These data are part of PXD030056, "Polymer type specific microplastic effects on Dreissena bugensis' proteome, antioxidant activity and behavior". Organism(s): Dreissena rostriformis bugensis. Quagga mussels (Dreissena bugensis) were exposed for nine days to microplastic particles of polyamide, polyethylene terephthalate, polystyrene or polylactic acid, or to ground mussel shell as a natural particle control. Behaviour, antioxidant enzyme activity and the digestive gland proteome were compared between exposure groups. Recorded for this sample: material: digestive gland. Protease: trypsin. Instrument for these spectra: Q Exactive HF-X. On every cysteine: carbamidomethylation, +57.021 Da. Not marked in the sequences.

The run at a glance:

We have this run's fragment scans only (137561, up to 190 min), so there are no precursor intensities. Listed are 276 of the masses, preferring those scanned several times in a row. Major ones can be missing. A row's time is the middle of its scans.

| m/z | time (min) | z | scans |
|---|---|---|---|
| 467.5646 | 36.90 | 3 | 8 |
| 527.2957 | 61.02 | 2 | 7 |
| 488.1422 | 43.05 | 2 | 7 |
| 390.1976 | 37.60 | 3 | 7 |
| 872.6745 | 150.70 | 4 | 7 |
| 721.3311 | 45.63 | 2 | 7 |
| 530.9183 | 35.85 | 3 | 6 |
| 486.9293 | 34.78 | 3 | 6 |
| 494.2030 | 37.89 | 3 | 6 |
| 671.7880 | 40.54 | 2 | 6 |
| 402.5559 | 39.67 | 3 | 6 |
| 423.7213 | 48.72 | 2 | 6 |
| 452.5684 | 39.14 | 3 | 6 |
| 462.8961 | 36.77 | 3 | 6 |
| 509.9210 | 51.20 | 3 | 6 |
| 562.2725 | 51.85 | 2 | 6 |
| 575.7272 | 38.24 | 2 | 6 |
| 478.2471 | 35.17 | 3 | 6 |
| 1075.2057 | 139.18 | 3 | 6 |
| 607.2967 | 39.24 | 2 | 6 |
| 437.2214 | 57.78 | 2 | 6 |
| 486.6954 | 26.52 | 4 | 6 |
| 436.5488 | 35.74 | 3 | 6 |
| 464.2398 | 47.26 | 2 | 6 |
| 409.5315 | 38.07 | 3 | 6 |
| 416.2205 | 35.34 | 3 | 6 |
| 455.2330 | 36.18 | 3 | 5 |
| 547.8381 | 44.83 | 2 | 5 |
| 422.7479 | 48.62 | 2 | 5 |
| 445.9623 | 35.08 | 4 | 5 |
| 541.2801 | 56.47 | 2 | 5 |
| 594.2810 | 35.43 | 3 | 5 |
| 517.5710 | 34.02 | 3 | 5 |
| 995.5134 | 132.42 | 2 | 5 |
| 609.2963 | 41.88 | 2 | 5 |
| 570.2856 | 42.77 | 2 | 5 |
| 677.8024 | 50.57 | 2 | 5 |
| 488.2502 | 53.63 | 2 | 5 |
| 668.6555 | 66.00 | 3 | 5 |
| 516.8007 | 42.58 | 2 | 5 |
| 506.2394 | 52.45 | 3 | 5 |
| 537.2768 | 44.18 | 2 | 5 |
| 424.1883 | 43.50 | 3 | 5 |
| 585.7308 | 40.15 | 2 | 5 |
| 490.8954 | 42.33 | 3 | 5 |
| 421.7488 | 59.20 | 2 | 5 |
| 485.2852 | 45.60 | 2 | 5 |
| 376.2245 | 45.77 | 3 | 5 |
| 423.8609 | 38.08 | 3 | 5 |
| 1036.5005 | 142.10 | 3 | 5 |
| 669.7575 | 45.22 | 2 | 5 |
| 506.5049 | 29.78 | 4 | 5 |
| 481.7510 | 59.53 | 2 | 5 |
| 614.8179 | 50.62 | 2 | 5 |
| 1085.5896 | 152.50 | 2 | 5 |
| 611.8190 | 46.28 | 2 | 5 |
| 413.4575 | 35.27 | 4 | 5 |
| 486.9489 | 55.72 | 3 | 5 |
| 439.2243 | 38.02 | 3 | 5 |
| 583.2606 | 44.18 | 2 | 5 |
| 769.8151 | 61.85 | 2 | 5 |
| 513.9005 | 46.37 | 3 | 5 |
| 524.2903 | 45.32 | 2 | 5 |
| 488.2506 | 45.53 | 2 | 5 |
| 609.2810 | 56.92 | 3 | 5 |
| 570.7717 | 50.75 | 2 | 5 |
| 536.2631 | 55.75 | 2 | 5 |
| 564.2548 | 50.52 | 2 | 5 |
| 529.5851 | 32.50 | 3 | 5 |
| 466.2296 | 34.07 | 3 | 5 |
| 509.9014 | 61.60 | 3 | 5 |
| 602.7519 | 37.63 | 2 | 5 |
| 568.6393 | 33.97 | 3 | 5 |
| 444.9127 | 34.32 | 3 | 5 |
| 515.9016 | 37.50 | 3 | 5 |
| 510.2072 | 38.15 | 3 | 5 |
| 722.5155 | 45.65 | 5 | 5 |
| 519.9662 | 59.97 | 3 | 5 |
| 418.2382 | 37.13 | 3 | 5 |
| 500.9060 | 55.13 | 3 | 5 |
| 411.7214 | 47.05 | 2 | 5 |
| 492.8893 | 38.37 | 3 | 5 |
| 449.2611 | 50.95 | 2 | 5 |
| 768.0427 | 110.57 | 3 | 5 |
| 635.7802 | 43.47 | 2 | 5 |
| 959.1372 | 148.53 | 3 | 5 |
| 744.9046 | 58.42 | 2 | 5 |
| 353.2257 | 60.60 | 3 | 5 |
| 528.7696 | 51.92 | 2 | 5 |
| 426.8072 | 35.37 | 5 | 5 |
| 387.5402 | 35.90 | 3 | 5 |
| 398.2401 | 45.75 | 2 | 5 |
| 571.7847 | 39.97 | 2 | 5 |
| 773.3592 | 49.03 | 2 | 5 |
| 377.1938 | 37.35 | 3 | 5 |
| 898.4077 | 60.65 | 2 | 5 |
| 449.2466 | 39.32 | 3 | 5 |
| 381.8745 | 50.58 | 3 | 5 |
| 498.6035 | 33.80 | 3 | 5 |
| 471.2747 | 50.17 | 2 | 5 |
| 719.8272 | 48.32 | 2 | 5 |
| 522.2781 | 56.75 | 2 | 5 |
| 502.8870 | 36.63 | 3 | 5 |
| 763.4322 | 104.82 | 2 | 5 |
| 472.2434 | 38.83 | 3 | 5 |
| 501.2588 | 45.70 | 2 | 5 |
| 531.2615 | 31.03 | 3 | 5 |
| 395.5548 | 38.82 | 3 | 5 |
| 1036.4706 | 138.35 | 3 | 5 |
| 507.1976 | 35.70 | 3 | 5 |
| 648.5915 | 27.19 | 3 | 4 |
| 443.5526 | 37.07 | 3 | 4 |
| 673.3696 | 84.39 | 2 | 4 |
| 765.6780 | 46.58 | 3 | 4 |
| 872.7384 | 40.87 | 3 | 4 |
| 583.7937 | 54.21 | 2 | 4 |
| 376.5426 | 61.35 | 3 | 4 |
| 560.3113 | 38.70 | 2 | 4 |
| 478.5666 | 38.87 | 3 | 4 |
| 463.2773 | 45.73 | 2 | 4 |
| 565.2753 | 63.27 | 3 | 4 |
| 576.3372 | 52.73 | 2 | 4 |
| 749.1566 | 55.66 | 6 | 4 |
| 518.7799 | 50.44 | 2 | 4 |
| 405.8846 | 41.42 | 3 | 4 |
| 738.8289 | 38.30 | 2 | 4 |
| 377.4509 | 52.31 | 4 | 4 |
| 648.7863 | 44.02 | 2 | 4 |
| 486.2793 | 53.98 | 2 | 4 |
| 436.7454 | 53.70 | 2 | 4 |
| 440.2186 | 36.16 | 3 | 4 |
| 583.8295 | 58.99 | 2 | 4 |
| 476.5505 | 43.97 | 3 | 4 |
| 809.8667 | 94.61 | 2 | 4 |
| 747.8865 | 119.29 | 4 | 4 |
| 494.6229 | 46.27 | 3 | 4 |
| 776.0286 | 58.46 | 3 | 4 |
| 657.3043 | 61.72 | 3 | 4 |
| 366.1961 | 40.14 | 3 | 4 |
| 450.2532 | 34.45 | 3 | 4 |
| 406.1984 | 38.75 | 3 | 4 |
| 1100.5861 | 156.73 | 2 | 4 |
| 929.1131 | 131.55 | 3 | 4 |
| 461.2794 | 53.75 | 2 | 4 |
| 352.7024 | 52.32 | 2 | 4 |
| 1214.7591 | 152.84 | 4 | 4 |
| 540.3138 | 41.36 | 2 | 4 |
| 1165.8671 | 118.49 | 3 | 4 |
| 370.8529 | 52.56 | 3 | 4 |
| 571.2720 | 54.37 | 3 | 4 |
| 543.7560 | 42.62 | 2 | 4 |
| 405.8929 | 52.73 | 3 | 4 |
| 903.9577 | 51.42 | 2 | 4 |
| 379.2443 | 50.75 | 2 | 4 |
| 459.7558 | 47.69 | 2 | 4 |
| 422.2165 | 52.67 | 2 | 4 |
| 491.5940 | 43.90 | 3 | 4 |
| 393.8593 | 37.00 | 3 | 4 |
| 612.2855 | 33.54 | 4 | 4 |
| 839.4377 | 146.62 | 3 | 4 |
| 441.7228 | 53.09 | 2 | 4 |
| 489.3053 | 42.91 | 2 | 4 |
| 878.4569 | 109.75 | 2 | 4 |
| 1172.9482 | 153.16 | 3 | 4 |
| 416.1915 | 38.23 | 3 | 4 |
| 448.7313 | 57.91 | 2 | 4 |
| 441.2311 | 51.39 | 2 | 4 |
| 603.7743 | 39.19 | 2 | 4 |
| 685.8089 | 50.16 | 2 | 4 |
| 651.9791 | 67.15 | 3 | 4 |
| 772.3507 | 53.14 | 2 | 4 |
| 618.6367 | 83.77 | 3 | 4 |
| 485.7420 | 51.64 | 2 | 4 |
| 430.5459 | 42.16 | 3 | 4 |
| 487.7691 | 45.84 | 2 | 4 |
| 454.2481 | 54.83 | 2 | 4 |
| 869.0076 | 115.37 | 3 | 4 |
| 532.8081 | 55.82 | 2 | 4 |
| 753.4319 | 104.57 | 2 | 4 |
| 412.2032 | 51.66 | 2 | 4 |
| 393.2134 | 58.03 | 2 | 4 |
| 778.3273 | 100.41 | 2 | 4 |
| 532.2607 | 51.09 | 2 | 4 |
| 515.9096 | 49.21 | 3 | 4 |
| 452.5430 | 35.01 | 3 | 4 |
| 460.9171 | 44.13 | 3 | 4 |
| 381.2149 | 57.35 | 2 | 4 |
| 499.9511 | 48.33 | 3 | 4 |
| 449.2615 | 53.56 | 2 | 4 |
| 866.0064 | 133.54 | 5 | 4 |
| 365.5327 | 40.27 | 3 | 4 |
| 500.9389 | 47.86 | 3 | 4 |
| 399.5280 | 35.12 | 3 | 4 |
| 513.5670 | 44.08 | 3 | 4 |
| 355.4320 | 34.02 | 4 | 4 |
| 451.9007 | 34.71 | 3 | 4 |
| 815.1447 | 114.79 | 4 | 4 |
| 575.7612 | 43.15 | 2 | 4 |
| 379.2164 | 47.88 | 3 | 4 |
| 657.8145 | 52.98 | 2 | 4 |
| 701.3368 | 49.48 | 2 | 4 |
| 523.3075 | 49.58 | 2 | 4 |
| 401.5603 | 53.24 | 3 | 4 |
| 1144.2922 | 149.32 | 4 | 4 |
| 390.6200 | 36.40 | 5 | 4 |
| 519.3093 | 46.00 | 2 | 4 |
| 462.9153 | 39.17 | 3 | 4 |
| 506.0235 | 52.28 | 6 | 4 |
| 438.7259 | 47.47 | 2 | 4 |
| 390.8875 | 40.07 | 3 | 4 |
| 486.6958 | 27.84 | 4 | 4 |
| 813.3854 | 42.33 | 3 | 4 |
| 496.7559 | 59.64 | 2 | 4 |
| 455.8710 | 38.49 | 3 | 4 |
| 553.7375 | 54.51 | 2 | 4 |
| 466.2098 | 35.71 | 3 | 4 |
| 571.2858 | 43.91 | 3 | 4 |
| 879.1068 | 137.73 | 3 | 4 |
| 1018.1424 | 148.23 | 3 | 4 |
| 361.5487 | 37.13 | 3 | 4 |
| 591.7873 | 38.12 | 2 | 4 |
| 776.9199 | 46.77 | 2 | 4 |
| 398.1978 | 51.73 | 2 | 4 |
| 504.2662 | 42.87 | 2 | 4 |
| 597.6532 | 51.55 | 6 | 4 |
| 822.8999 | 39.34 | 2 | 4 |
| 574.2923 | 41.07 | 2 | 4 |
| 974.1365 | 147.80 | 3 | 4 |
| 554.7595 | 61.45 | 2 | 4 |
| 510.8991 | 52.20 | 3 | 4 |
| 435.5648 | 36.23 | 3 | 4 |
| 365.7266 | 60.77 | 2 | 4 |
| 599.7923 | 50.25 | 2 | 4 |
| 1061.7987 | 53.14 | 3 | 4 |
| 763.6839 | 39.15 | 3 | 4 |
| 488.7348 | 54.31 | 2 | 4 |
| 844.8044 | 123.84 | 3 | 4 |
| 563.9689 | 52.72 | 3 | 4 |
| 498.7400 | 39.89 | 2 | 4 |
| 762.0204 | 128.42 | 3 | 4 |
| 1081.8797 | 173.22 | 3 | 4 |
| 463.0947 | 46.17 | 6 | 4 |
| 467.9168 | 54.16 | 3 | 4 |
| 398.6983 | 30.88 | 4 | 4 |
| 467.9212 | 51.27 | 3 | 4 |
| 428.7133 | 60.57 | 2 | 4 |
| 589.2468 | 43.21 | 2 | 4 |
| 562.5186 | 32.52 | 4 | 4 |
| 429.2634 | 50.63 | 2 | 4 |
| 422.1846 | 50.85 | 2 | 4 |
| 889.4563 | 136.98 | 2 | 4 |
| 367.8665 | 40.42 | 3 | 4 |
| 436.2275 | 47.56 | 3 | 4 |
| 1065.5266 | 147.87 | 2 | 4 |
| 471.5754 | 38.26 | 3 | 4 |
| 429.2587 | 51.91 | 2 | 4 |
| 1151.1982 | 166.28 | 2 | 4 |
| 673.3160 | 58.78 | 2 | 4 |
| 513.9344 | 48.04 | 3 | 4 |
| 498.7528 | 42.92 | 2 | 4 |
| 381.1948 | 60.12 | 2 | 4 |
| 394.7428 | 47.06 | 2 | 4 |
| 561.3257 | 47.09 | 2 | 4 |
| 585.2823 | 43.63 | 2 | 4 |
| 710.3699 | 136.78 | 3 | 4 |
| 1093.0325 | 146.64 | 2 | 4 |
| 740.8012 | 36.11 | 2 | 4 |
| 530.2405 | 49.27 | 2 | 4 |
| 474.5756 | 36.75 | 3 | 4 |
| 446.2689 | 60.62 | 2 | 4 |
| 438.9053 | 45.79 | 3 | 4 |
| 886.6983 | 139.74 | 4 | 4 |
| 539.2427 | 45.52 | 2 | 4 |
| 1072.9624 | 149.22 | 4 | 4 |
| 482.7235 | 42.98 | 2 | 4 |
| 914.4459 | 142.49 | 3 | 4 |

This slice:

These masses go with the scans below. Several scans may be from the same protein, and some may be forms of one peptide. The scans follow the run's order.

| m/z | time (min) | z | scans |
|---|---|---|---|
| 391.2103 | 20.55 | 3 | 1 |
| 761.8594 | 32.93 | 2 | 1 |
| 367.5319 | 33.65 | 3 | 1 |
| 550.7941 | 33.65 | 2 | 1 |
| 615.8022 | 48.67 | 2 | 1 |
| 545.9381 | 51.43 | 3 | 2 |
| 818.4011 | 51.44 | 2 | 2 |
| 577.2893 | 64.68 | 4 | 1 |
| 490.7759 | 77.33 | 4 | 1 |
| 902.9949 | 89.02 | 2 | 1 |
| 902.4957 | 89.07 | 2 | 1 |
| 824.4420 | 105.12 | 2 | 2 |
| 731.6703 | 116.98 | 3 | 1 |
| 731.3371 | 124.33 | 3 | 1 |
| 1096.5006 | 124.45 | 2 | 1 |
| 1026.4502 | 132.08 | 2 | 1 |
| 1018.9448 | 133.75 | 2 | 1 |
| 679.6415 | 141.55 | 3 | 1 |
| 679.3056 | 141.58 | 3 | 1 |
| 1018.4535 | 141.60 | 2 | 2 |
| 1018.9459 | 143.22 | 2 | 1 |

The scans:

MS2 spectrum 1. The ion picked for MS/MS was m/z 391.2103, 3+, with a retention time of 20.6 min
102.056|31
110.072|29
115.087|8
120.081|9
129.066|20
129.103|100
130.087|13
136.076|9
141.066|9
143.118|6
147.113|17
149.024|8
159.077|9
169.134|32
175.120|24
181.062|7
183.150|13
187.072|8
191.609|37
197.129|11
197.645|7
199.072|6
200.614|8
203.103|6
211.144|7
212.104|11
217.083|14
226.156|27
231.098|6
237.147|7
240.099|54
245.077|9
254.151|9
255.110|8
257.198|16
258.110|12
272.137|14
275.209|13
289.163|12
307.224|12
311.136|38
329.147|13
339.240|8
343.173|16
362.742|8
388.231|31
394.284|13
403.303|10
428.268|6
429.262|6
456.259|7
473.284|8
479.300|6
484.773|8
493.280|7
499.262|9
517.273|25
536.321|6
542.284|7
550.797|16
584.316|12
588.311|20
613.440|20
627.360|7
Peak identities:
311.136,internal QAE-H2O
102.056,E immonium
388.231,y3
517.273,y4
175.120,y1
588.311,y5
550.797,y9²⁺
343.173,b3
272.137,y2-NH3
329.147,internal QAE
289.163,y2
584.316,b5
499.262,b9²⁺
159.077,a2
187.072,b2
484.773,y8-NH3²⁺
542.284,y9-NH3²⁺
456.259,b4
493.280,y8²⁺
What it could be: {"ADRLQAEVNR": "very high"}

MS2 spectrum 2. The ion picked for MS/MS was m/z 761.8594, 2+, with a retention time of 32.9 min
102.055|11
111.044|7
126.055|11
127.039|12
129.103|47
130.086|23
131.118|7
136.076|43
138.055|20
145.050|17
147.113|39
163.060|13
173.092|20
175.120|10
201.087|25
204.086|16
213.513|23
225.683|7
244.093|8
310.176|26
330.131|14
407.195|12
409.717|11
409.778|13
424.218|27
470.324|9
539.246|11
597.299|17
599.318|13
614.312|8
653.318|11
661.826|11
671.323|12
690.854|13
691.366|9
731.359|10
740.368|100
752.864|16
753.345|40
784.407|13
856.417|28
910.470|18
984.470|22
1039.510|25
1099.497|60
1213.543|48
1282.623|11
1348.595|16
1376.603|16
Peak identities:
1099.497,b9
1213.543,b10
129.103,y1-H2O
136.076,Y immonium
753.345,precursor-NH3²⁺
147.113,y1
856.417,b7
424.218,y3
310.176,y2
201.087,b2
130.086,y1-NH3
984.470,b8
173.092,a2
597.299,y9²⁺
1376.603,b11
752.864,precursor-H2O²⁺
330.131,b3
599.318,b5
407.195,y3-NH3
539.246,y4
102.055,E immonium
661.826,y10²⁺
244.093,internal QD
What it could be: {"AEELRQEQDNYK": "very high"}

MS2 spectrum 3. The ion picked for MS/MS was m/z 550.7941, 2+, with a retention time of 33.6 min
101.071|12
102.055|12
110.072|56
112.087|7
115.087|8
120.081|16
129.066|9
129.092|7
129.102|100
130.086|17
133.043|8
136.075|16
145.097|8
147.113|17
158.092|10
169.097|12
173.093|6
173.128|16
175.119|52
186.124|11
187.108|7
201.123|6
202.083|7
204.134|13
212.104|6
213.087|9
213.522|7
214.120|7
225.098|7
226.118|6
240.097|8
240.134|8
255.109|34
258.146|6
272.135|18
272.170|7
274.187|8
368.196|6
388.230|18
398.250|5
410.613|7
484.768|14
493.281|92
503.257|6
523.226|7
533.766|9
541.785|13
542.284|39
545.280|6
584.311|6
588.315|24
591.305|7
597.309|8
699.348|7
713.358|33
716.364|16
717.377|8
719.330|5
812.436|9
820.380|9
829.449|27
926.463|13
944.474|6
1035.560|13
Against scan 1, the neutral mass is about 71.04 Da lighter. Recurring here: scan 1's y1, y3, y5 and y8²⁺. Shifted by that mass: scan 1's b3 to 272.135 (b2 here).
Peak identities:
493.281,y8²⁺
175.119,y1
542.284,precursor-NH3²⁺
255.109,b2-NH3
713.358,b6
829.449,y7
588.315,y5
272.135,b2
388.230,y3
716.364,y6
484.768,y8-NH3²⁺
541.785,precursor-H2O²⁺
926.463,b8
102.055,E immonium
101.071,Q immonium
186.124,internal VN-CO
158.092,y1-NH3
812.436,b7
214.120,internal VN
699.348,y6-NH3
112.087,R-NH3 immonium
584.311,b5
368.196,b3-NH3
398.250,internal RLQ
What it could be: {"DRLQAEVNR": "very high"}

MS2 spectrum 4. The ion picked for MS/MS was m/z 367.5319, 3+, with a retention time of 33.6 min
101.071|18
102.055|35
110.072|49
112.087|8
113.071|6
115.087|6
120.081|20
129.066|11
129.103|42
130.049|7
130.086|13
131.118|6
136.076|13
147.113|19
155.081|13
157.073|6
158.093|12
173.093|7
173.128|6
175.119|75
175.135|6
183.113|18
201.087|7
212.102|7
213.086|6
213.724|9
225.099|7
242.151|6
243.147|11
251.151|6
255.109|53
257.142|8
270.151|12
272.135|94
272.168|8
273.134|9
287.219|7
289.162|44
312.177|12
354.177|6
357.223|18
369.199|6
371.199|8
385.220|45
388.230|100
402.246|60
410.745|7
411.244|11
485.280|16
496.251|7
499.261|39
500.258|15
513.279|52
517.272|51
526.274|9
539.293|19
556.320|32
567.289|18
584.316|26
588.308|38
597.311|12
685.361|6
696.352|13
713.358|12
The same neutral mass as scan 3, at another charge and at about the same time. Shared peaks include scan 3's b2, b5, b6, y1, y3 and y5.
Peak identities:
388.230,y3
272.135,b2
175.119,y1
255.109,b2-NH3
513.279,b4
517.272,y4
385.220,b3
289.162,y2
499.261,y4-H2O
588.308,y5
102.055,E immonium
556.320,a5
584.316,b5
101.071,Q immonium
567.289,b5-NH3
357.223,a3
485.280,a4
158.093,y1-NH3
713.358,b6
257.142,b4²⁺
112.087,R-NH3 immonium
173.093,internal AE-CO
201.087,internal AE
496.251,b4-NH3
242.151,internal LQ
685.361,a6
What it could be: {"DRLQAEVNR": "very high"}

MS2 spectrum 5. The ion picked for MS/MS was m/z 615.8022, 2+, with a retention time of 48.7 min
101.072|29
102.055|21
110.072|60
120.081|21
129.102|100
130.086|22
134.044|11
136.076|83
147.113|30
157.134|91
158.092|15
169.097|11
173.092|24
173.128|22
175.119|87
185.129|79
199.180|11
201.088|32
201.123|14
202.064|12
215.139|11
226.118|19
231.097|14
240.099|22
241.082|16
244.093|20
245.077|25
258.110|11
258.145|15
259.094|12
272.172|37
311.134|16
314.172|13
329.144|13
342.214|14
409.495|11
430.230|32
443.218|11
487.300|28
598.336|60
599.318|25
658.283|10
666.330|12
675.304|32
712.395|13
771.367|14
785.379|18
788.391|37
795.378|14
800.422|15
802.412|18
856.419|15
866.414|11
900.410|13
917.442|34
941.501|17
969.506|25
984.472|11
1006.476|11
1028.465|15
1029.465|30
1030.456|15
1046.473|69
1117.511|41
Peak identities:
157.134,a2
185.129,b2
1046.473,y8
1117.511,y9
788.391,y6
917.442,y7
675.304,y5
1029.465,y8-NH3
101.072,Q immonium
969.506,b8
245.077,y2-NH3
102.055,E immonium
244.093,y2-H2O
941.501,a8
1028.465,y8-H2O
771.367,y6-NH3
900.410,y7-NH3
314.172,b3
712.395,b6
134.044,y1
443.218,b4
658.283,y5-NH3
What it could be: {"LAEELRQEQD": "very high"}

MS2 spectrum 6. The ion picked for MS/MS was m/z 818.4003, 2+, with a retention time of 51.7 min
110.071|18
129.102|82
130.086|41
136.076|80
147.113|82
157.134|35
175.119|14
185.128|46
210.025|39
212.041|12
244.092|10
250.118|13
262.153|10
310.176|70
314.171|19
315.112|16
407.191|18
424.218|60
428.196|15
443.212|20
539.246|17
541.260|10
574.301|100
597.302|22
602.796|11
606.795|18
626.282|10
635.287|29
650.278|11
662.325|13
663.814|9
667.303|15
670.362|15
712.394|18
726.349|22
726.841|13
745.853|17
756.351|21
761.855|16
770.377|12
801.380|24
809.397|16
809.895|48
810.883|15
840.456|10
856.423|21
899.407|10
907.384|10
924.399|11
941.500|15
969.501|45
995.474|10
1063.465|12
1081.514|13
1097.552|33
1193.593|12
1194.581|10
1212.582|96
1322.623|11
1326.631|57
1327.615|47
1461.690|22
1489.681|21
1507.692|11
Relative to scan 2, the neutral mass is about 113.08 Da heavier. Shared peaks include scan 2's y1, y2, y3, y4 and y9²⁺. Moved by the same mass: scan 2's b2 to 314.171 (b3 here), b3 to 443.212 (b4 here), b5 to 712.394 (b6 here), b7 to 969.501 (b8 here), b8 to 1097.552 (b9 here).
Peak identities:
1212.582,b10
129.102,y1-H2O
147.113,y1
136.076,Y immonium
310.176,y2
424.218,y3
1326.631,b11
809.895,precursor-NH3²⁺
185.128,b2
969.501,b8
130.086,y1-NH3
157.134,a2
1097.552,b9
1461.690,a12
597.302,y9²⁺
726.349,y11²⁺
1489.681,b12
443.212,b4
314.171,b3
712.394,b6
407.191,y3-NH3
606.795,b10²⁺
539.246,y4
761.855,y12²⁺
809.397,precursor-H2O²⁺
667.303,y5
941.500,a8
1063.465,y8-NH3
1193.593,y9
650.278,y5-NH3
924.399,y7
1322.623,y10
907.384,y7-NH3
840.456,b7
244.092,internal QD
1194.581,b10-H2O
663.814,b11²⁺
What it could be: {"LAEELRQEQDNYK": "very high"}

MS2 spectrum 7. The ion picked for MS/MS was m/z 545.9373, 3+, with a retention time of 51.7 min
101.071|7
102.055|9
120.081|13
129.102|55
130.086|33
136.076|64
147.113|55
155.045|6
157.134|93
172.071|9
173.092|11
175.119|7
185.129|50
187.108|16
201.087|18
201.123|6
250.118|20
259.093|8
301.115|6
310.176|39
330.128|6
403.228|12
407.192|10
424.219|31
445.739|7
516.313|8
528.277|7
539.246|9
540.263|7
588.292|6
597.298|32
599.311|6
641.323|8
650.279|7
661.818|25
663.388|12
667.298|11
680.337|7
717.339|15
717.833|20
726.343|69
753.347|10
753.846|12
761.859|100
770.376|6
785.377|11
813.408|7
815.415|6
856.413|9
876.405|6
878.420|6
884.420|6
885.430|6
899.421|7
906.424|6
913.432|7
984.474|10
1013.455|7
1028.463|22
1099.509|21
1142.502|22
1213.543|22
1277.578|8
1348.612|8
Same neutral mass as scan 6, in a different charge state and at about the same time. Recurring here: scan 6's y1, y2, y3, y4, y5, y9²⁺, y11²⁺ and y12²⁺.
Peak identities:
761.859,y12²⁺
157.134,a2
726.343,y11²⁺
136.076,Y immonium
147.113,y1
129.102,y1-H2O
185.129,b2
310.176,y2
130.086,y1-NH3
597.298,y9²⁺
424.219,y3
661.818,y10²⁺
717.833,y11-NH3²⁺
201.087,internal AE
717.339,y11-H2O²⁺
753.846,y12-NH3²⁺+i
173.092,internal AE-CO
667.298,y5
753.347,y12-NH3²⁺
407.192,y3-NH3
539.246,y4
102.055,E immonium
259.093,internal EE
540.263,precursor-NH3³⁺
528.277,internal EELR
650.279,y5-NH3
101.071,Q immonium
330.128,internal AEE
588.292,y9-H2O²⁺
What it could be: {"LAEELRQEQDNYK": "very high"}

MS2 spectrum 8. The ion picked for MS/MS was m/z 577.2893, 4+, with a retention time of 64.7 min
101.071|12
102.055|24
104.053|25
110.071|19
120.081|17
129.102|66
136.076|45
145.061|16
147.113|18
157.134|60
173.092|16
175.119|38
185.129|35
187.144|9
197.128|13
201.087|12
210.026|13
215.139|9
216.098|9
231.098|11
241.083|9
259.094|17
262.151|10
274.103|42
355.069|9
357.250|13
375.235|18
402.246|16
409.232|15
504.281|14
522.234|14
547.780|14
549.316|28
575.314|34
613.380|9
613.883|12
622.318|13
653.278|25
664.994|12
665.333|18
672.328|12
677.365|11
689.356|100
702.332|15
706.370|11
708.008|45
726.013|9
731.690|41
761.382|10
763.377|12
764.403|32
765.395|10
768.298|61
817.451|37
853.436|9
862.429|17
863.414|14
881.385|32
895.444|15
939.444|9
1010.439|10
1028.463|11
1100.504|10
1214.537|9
Peak identities:
689.356,y6
157.134,a2
136.076,Y immonium
708.008,y17³⁺
731.690,y18³⁺
175.119,y1
817.451,y7
185.129,b2
575.314,y5
102.055,E immonium
665.333,y16³⁺+i
375.235,y3
409.232,y7²⁺
547.780,y9²⁺
504.281,y4
101.071,Q immonium
664.994,y16³⁺
672.328,y6-NH3
What it could be: {"LAEELRQEQDNYKNAESLR": "very high"}

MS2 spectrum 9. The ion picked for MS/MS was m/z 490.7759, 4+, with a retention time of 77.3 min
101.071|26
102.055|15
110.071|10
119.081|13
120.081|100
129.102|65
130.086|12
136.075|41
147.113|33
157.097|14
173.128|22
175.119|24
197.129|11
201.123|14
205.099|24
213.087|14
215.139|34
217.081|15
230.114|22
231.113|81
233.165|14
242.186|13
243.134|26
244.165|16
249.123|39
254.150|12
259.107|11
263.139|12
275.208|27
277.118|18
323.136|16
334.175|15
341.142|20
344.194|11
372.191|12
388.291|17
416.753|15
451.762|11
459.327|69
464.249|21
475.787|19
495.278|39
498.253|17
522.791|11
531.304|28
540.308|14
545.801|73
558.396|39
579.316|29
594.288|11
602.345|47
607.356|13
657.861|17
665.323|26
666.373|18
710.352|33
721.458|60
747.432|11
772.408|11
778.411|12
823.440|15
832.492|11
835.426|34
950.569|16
Peak identities:
545.801,y9²⁺
602.345,y10²⁺
495.278,y8²⁺
101.071,Q immonium
175.119,y1
666.373,y11²⁺
657.861,y11-NH3²⁺
498.253,b5-H2O
102.055,E immonium
772.408,y6-NH3
451.762,y7²⁺
What it could be: {"VSELSIQITSITNDKRR": "high"}
Apparently also in the isolation window: EFIETQYVALKK, charge 3, m/z 490.27; its peaks: y1 147.113, y2 275.208, b2 277.118, y3 388.291, y4 459.327, y5 558.396, y6 721.458, y8 950.569

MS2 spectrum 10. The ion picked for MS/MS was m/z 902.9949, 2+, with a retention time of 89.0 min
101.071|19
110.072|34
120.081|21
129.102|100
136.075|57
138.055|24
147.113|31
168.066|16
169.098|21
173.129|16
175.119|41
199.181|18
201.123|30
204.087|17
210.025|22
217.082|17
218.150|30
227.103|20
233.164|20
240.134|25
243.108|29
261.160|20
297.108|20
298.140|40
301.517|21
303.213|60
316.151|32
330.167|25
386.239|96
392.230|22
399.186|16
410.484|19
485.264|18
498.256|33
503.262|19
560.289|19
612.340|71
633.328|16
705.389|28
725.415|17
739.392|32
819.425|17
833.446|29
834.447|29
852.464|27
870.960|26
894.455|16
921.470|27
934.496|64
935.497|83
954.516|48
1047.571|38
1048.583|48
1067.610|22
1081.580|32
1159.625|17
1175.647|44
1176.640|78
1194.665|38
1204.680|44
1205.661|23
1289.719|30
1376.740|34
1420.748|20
Peak identities:
935.497,y8+i
934.496,y8
303.213,y2
1048.583,y9+i
954.516,b9-NH3
1175.647,y10
175.119,y1
298.140,b3-H2O
1047.571,y9
498.256,b5-H2O
739.392,b7-H2O
316.151,b3
833.446,y7
834.447,y7+i
330.167,internal SEL
169.098,b2-H2O
101.071,Q immonium
633.328,y5
What it could be: {"VSELSIQITSITNDKR at M+1": "moderate", "VSELSIQ(+0.98)ITSITNDKR": "very low"}

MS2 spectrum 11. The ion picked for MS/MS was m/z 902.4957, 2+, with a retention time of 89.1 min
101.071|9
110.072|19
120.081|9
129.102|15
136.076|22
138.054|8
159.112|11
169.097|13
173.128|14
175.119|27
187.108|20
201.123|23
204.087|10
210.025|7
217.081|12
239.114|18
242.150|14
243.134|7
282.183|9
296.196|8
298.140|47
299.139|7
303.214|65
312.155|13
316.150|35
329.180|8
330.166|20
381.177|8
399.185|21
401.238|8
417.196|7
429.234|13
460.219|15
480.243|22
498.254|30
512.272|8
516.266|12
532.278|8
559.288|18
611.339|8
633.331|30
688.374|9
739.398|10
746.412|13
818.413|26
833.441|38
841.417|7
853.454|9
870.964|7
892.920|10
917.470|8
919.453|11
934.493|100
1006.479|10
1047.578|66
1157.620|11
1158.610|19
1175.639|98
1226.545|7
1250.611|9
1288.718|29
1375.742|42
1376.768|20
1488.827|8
Peak identities:
934.493,y8
1175.639,y10
1047.578,y9
303.214,y2
298.140,b3-H2O
1375.742,y12
833.441,y7
316.150,b3
498.254,b5-H2O
633.331,y5
1288.718,y11
175.119,y1
201.123,internal LS
330.166,internal SEL
187.108,b2
1158.610,y10-NH3
173.128,internal LS-CO
242.150,internal IQ
746.412,y6
169.097,b2-H2O
312.155,internal SEL-H2O
429.234,b4
516.266,b5
217.081,internal SE
1157.620,y10-H2O
159.112,a2
739.398,b7-H2O
101.071,Q immonium
853.454,b8-NH3
688.374,y12²⁺
532.278,y4
611.339,b6-H2O
401.238,a4
329.180,internal SIQ
1488.827,y13
917.470,y8-NH3
243.134,internal EL
417.196,internal SELS
What it could be: {"VSELSIQITSITNDKR": "very high"}

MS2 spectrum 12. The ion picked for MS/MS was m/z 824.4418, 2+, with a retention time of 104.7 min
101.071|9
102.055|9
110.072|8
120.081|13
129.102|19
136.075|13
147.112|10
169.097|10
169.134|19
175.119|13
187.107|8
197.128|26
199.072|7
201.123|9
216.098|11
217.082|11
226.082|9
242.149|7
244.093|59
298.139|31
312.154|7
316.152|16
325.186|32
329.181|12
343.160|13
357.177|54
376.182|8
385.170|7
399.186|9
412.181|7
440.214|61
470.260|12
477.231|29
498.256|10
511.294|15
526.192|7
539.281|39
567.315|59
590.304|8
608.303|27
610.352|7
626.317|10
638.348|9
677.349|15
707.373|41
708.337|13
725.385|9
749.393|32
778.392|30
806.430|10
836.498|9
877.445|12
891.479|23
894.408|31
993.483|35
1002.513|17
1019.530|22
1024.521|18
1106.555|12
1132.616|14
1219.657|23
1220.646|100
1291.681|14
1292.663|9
Against scan 11, the neutral mass is about 156.11 Da lighter. Recurring here: scan 11's b2 and b3. Shifted by that mass: that scan's y5 to 477.231 (y4 here), y6 to 590.304 (y5 here), y7 to 677.349 (y6 here), y8 to 778.392 (y7 here), y9 to 891.479 (y8 here).
Peak identities:
298.139,b3-H2O
778.392,y7
477.231,y4
1219.657,y11
891.479,y8
1019.530,y9
129.102,y1-H2O
1002.513,y9-NH3
316.152,b3
677.349,y6
1132.616,y10
329.181,internal SIQ
169.097,b2-H2O
498.256,b5-H2O
147.112,y1
102.055,E immonium
101.071,Q immonium
187.107,b2
590.304,y5
376.182,y3
What it could be: {"VSELSIQITSITNDK": "very high"}

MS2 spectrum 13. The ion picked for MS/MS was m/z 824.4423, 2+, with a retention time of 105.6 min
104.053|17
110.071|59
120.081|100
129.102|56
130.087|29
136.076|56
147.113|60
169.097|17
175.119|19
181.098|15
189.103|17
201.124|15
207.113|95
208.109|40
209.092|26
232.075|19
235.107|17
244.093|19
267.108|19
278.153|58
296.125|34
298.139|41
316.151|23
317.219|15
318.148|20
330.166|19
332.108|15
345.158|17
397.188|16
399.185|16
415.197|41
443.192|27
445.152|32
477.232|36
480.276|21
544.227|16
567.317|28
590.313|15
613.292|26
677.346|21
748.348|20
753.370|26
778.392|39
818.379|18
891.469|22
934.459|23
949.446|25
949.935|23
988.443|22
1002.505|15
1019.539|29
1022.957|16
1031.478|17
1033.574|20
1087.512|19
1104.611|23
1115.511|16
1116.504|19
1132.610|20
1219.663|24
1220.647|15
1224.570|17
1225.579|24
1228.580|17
Same precursor as scan 12. Shared peaks include scan 12's y4, y5, y6, y7, y8, y9, y10 and y11.
Peak identities:
147.113,y1
129.102,y1-H2O
298.139,b3-H2O
778.392,y7
477.232,y4
130.087,y1-NH3
1019.539,y9
1219.663,y11
316.151,b3
891.469,y8
677.346,y6
1132.610,y10
330.166,internal SEL
169.097,b2-H2O
1002.505,y9-NH3
590.313,y5
What it could be: {"VSELSIQITSITNDK": "very high"}

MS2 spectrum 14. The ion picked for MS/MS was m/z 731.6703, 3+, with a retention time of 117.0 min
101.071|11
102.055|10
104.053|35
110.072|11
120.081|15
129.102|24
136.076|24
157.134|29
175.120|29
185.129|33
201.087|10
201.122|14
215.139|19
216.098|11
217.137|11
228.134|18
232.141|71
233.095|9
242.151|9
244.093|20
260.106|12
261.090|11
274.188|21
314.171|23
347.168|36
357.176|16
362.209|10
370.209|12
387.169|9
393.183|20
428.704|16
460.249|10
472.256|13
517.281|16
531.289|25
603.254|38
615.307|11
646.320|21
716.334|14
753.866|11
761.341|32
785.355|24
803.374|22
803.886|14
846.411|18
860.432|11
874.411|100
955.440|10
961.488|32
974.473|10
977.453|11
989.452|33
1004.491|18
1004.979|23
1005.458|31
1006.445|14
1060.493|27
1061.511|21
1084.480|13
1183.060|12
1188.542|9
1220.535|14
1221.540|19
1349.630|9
Peak identities:
874.411,b8
232.141,y2
347.168,y3
104.053,M immonium
185.129,internal IA
989.452,y9
761.341,y7
1005.458,b9
175.120,y1
157.134,internal IA-CO
1060.493,y10
531.289,y5
785.355,b7-H2O
803.374,b7
646.320,y6
393.183,b7-H2O²⁺
846.411,a8
428.704,b8-H2O²⁺
357.176,internal ALN(+0.98)G
260.106,internal MQ
101.071,Q immonium
977.453,a9
460.249,y4
201.087,internal EA
102.055,E immonium
1188.542,y11
What it could be: {"RM(+15.99)EADIAAMQADLDDALN(+0.98)GR": "moderate", "RMEADIAAM(+15.99)QADLDDALN(+0.98)GR": "very low"}

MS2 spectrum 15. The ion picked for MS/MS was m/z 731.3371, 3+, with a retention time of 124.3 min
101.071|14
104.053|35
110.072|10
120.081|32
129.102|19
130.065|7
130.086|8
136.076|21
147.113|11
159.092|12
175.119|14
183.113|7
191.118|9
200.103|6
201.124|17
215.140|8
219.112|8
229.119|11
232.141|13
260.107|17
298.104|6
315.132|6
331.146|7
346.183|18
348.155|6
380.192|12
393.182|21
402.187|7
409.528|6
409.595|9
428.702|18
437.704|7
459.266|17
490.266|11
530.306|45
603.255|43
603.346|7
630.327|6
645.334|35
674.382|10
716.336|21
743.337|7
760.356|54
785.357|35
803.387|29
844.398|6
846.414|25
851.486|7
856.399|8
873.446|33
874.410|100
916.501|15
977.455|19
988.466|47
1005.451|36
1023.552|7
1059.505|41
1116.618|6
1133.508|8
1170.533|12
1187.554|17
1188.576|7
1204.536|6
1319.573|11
Peak identities:
874.410,b8
760.356,y7
988.466,y9
530.306,y5
1059.505,y10
1005.451,b9
104.053,M immonium
785.357,b7-H2O
645.334,y6
873.446,y8
803.387,b7
846.414,a8
393.182,b7-H2O²⁺
977.455,a9
346.183,y3
428.702,b8-H2O²⁺
459.266,y4
1187.554,y11
260.107,internal MQ
201.124,internal DI-CO
101.071,Q immonium
175.119,y1
232.141,y2
1170.533,y11-NH3
229.119,internal DI
1319.573,b12
1133.508,b10
856.399,b8-H2O
402.187,b7²⁺
331.146,internal AMQ
437.704,b8²⁺
743.337,y7-NH3
1204.536,b11
200.103,internal QA
315.132,internal QAD
What it could be: {"RM(+15.99)EADIAAMQADLDDALNGR": "high", "RMEADIAAM(+15.99)QADLDDALNGR": "very low"}

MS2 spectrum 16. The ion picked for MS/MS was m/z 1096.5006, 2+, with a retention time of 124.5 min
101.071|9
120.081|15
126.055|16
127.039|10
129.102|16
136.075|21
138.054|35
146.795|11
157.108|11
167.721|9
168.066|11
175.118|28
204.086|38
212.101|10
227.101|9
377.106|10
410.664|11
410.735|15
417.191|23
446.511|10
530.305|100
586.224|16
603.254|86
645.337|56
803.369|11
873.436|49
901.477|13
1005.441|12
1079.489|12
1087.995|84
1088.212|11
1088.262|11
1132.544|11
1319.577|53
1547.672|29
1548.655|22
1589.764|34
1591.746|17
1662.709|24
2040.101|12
The same neutral mass as scan 15, in a different charge state and at about the same time. A modification may sit on another residue here, which would move the fragments between the two sites. Shared peaks include that scan's b9, b12, y1, y5, y6 and y8.
Peak identities:
530.305,y5
603.254,b5
1087.995,precursor-NH3²⁺
645.337,y6
1319.577,b12
873.436,y8
1589.764,y15
1547.672,b14
175.118,y1
1662.709,b15
417.191,b3
586.224,b5-NH3
1005.441,b9
157.108,y1-H2O
101.071,Q immonium
What it could be: {"RMEADIAAM(+15.99)QADLDDALNGR": "high"}

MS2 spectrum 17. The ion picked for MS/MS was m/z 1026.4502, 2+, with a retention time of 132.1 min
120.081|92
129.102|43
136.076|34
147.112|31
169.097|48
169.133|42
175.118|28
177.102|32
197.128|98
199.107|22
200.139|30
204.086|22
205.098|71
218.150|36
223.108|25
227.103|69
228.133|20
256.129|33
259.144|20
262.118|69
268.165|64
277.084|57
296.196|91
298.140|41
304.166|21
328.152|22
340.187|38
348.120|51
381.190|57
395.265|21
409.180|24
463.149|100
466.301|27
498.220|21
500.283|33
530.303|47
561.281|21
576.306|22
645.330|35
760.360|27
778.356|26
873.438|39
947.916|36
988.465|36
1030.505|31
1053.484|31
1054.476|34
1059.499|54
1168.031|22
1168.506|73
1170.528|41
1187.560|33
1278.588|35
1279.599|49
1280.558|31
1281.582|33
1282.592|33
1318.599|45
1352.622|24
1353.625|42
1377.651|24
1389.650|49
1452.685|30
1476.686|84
Against scan 16, the neutral mass is about 140.10 Da lighter. Shared peaks include scan 16's y1, y5, y6 and y8. Moved by the same mass: scan 16's b3 to 277.084 (b2 here), b5 to 463.149 (b4 here).
Peak identities:
463.149,b4
1476.686,y14
277.084,b2
1059.499,y10
348.120,b3
530.303,y5
1170.528,y11-NH3
873.438,y8
988.465,y9
645.330,y6
1187.560,y11
175.118,y1
760.360,y7
What it could be: {"M(+15.99)EADIAAM(+15.99)QADLDDALNGR": "very high"}

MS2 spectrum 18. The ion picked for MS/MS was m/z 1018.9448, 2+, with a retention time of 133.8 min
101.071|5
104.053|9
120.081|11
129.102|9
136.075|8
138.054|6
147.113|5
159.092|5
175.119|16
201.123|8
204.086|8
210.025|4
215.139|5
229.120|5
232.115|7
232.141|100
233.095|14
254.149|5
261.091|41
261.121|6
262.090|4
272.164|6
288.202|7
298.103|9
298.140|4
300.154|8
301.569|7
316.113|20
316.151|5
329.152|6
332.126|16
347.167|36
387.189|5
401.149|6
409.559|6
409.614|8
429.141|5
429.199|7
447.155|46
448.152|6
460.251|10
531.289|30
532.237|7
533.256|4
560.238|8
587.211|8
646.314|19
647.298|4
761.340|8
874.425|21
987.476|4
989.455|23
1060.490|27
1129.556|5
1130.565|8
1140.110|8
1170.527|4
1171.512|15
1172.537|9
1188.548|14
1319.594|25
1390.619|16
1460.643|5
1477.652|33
Peak identities:
232.141,y2
447.155,b4
261.091,b2
347.167,y3
1477.652,y14
531.289,y5
1060.490,y10
989.455,y9
874.425,y8
316.113,internal EAD
646.314,y6
332.126,b3
175.119,y1
1171.512,y11-NH3
1188.548,y11
233.095,a2
460.251,y4
298.103,internal EAD-H2O
104.053,M immonium
761.340,y7
560.238,b5
201.123,internal DI-CO
300.154,internal ADI
429.199,internal EADI
101.071,Q immonium
429.141,b4-H2O
1460.643,y14-NH3
229.120,internal DI
1170.527,y11-H2O
What it could be: {"MEADIAAM(+15.99)QADLDDALN(+0.98)GR": "very high"}

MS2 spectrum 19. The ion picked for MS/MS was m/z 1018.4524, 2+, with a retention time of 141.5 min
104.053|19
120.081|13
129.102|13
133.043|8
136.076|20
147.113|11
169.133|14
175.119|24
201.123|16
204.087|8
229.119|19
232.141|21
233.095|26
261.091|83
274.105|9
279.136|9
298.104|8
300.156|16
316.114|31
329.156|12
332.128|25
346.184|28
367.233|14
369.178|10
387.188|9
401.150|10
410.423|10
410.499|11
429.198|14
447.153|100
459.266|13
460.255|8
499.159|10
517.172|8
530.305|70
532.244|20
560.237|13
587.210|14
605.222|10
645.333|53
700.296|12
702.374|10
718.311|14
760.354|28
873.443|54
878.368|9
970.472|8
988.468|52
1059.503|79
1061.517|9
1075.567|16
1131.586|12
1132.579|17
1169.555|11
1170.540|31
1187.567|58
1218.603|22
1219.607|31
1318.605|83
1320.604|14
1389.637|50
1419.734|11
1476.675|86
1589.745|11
Against scan 17, the neutral mass is about 16.00 Da lighter. Recurring here: scan 17's y5, y6, y7, y8, y9, y10, y11 and y14. Moved by the same mass: that scan's b2 to 261.091, b3 to 332.128, b4 to 447.153.
Peak identities:
447.153,b4
1476.675,y14
261.091,b2
1059.503,y10
530.305,y5
1187.567,y11
873.443,y8
645.333,y6
988.468,y9
1170.540,y11-NH3
316.114,internal EAD
346.184,y3
760.354,y7
233.095,a2
332.128,b3
175.119,y1
232.141,y2
532.244,a5
229.119,internal DI
104.053,M immonium
300.156,internal ADI
201.123,internal DI-CO
429.198,internal EADI
459.266,y4
560.237,b5
329.156,y3-NH3
1589.745,y15
1169.555,y11-H2O
298.104,internal EAD-H2O
What it could be: {"MEADIAAM(+15.99)QADLDDALNGR": "very high"}

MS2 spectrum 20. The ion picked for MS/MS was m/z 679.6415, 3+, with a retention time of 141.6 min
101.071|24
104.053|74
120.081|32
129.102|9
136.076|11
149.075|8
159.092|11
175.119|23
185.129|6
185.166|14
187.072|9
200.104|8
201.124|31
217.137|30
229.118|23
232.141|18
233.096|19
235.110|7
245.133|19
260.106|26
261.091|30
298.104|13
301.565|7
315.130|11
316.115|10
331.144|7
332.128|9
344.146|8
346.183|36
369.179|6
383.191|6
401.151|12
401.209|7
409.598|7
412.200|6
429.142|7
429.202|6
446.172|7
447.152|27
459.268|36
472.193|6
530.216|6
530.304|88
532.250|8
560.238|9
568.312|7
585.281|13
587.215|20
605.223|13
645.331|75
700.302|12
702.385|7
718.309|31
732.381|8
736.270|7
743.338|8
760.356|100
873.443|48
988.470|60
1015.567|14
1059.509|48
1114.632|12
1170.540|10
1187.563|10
Peak identities:
760.356,y7
530.304,y5
645.331,y6
104.053,M immonium
988.470,y9
1059.509,y10
873.443,y8
346.183,y3
459.268,y4
201.124,internal DI-CO
261.091,b2
447.152,b4
101.071,Q immonium
229.118,internal DI
175.119,y1
233.096,a2
232.141,y2
298.104,internal EAD-H2O
585.281,y11-H2O²⁺
315.130,internal QAD
1170.540,y11-NH3
316.115,internal EAD
1187.563,y11
332.128,b3
560.238,b5
187.072,internal AD
344.146,internal DLD
200.104,internal QA
743.338,y7-NH3
429.142,b4-H2O
185.129,internal IA
What it could be: {"MEADIAAM(+15.99)QADLDDALNGR at M+1": "very high"}

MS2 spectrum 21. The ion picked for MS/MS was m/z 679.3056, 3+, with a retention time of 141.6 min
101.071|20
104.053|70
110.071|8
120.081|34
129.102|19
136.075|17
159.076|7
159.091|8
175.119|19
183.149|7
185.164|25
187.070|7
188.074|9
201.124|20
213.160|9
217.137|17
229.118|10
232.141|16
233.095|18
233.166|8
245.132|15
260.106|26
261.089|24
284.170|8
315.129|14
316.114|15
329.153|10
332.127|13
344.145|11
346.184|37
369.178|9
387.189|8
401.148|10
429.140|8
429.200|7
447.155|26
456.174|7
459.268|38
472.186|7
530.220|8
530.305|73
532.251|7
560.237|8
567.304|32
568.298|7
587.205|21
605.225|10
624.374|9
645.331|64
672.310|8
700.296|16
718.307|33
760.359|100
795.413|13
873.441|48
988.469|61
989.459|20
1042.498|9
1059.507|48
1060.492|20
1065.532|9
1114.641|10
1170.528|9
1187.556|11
Same neutral mass as scan 19, at another charge and at about the same time. Shared peaks include scan 19's y4, y5, y6, y7, y8, y9, y10 and y11.
Peak identities:
760.359,y7
530.305,y5
104.053,M immonium
645.331,y6
988.469,y9
1059.507,y10
873.441,y8
459.268,y4
346.184,y3
447.155,b4
261.089,b2
201.124,internal DI-CO
101.071,Q immonium
175.119,y1
233.095,a2
232.141,y2
316.114,internal EAD
315.129,internal QAD
332.127,b3
1187.556,y11
344.145,internal DLD
329.153,y3-NH3
229.118,internal DI
1170.528,y11-NH3
560.237,b5
429.140,b4-H2O
187.070,internal AD
159.076,internal AD-CO
429.200,internal EADI
What it could be: {"MEADIAAM(+15.99)QADLDDALNGR": "very high"}

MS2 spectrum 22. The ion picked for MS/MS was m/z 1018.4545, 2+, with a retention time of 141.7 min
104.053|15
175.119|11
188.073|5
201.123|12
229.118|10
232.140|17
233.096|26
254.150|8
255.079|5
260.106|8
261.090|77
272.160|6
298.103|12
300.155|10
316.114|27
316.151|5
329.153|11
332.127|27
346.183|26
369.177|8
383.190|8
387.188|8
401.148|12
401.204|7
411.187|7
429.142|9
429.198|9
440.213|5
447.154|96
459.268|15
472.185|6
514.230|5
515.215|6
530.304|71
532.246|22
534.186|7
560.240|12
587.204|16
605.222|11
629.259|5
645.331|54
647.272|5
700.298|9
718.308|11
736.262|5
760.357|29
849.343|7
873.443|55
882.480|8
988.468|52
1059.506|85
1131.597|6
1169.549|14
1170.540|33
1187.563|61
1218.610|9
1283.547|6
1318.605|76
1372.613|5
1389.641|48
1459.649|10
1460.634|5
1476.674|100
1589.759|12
The same neutral mass as scan 21, in a different charge state and at about the same time. Recurring here: that scan's y4, y5, y6, y7, y8, y9, y10 and y11.
Peak identities:
1476.674,y14
447.154,b4
1059.506,y10
261.090,b2
530.304,y5
1187.563,y11
873.443,y8
645.331,y6
988.468,y9
1170.540,y11-NH3
760.357,y7
316.114,internal EAD
332.127,b3
346.183,y3
233.096,a2
532.246,a5
232.140,y2
104.053,M immonium
459.268,y4
1169.549,y11-H2O
298.103,internal EAD-H2O
560.240,b5
1589.759,y15
201.123,internal DI-CO
329.153,y3-NH3
175.119,y1
300.155,internal ADI
229.118,internal DI
1459.649,y14-NH3
429.198,internal EADI
429.142,b4-H2O
849.343,b8
What it could be: {"MEADIAAM(+15.99)QADLDDALNGR": "very high"}

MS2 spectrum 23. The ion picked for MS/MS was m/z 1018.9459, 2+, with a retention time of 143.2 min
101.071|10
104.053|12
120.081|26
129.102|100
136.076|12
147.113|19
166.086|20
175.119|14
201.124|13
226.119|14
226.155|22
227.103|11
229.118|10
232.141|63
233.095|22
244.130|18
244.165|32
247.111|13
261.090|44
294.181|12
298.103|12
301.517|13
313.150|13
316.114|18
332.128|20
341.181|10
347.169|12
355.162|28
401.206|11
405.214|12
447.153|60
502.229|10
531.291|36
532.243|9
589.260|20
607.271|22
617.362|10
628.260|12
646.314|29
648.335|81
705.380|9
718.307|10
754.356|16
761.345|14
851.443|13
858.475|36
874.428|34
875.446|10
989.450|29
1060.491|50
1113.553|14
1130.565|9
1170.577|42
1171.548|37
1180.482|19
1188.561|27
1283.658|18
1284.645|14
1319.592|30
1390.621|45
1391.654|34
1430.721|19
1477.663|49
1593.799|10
The same precursor as scan 18, but 9 min later. The peaks in common include that scan's y5, y6, y7, y8, y9, y10, y11 and y14.
Peak identities:
232.141,y2
447.153,b4
1060.491,y10
1477.663,y14
261.090,b2
531.291,y5
874.428,y8
989.450,y9
646.314,y6
1188.561,y11
233.095,a2
332.128,b3
316.114,internal EAD
175.119,y1
761.345,y7
347.169,y3
104.053,M immonium
298.103,internal EAD-H2O
101.071,Q immonium
What it could be: {"MEADIAAM(+15.99)QADLDDALN(+0.98)GR": "very high"}

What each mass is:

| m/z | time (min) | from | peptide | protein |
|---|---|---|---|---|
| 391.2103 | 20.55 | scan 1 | ADRLQAEVNR | Paramyosin (A0A9D4QQI0) |
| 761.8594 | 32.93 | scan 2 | AEELRQEQDNYK | Paramyosin (A0A9D4QQI0) |
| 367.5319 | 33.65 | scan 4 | DRLQAEVNR | Paramyosin (A0A9D4QQI0) |
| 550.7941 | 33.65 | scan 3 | DRLQAEVNR | Paramyosin (A0A9D4QQI0) |
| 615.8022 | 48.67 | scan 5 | LAEELRQEQD | Paramyosin (A0A9D4QQI0) |
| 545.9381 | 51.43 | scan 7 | LAEELRQEQDNYK | Paramyosin (A0A9D4QQI0) |
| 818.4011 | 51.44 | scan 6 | LAEELRQEQDNYK | Paramyosin (A0A9D4QQI0) |
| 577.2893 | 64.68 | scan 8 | LAEELRQEQDNYKNAESLR | Paramyosin (A0A9D4QQI0) |
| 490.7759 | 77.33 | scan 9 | VSELSIQITSITNDKRR | Paramyosin (A0A9D4QQI0) |
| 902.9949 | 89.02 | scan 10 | VSELSIQITSITNDKR at M+1 (uncertain) | Paramyosin (A0A9D4QQI0) |
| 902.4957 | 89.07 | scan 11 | VSELSIQITSITNDKR | Paramyosin (A0A9D4QQI0) |
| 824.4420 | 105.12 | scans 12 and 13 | VSELSIQITSITNDK | Paramyosin (A0A9D4QQI0) |
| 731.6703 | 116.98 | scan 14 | RM(+15.99)EADIAAMQADLDDALN(+0.98)GR (site uncertain) | Paramyosin (A0A9D4QQI0) |
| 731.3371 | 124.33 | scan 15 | RM(+15.99)EADIAAMQADLDDALNGR (site uncertain) | Paramyosin (A0A9D4QQI0) |
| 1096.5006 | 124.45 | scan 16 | RMEADIAAM(+15.99)QADLDDALNGR | Paramyosin (A0A9D4QQI0) |
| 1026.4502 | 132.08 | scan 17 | M(+15.99)EADIAAM(+15.99)QADLDDALNGR | Paramyosin (A0A9D4QQI0) |
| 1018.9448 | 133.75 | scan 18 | MEADIAAM(+15.99)QADLDDALN(+0.98)GR | Paramyosin (A0A9D4QQI0) |
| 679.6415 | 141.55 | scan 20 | MEADIAAM(+15.99)QADLDDALNGR at M+1 | Paramyosin (A0A9D4QQI0) |
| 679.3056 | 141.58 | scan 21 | MEADIAAM(+15.99)QADLDDALNGR | Paramyosin (A0A9D4QQI0) |
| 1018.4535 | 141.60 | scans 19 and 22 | MEADIAAM(+15.99)QADLDDALNGR | Paramyosin (A0A9D4QQI0) |
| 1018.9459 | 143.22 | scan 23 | MEADIAAM(+15.99)QADLDDALN(+0.98)GR | Paramyosin (A0A9D4QQI0) |

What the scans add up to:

- Scans 1, 2, 3, 4, 5, 6, 7, 8, 9, 10, 11, 12, 13, 14, 15, 16, 17, 18, 19, 20, 21, 22 and 23: 11 peptides of Paramyosin (DPMN_112278, A0A9D4QQI0, Dreissena polymorpha). These scans cover residues 636-671 and 678-706 of its 868 residues.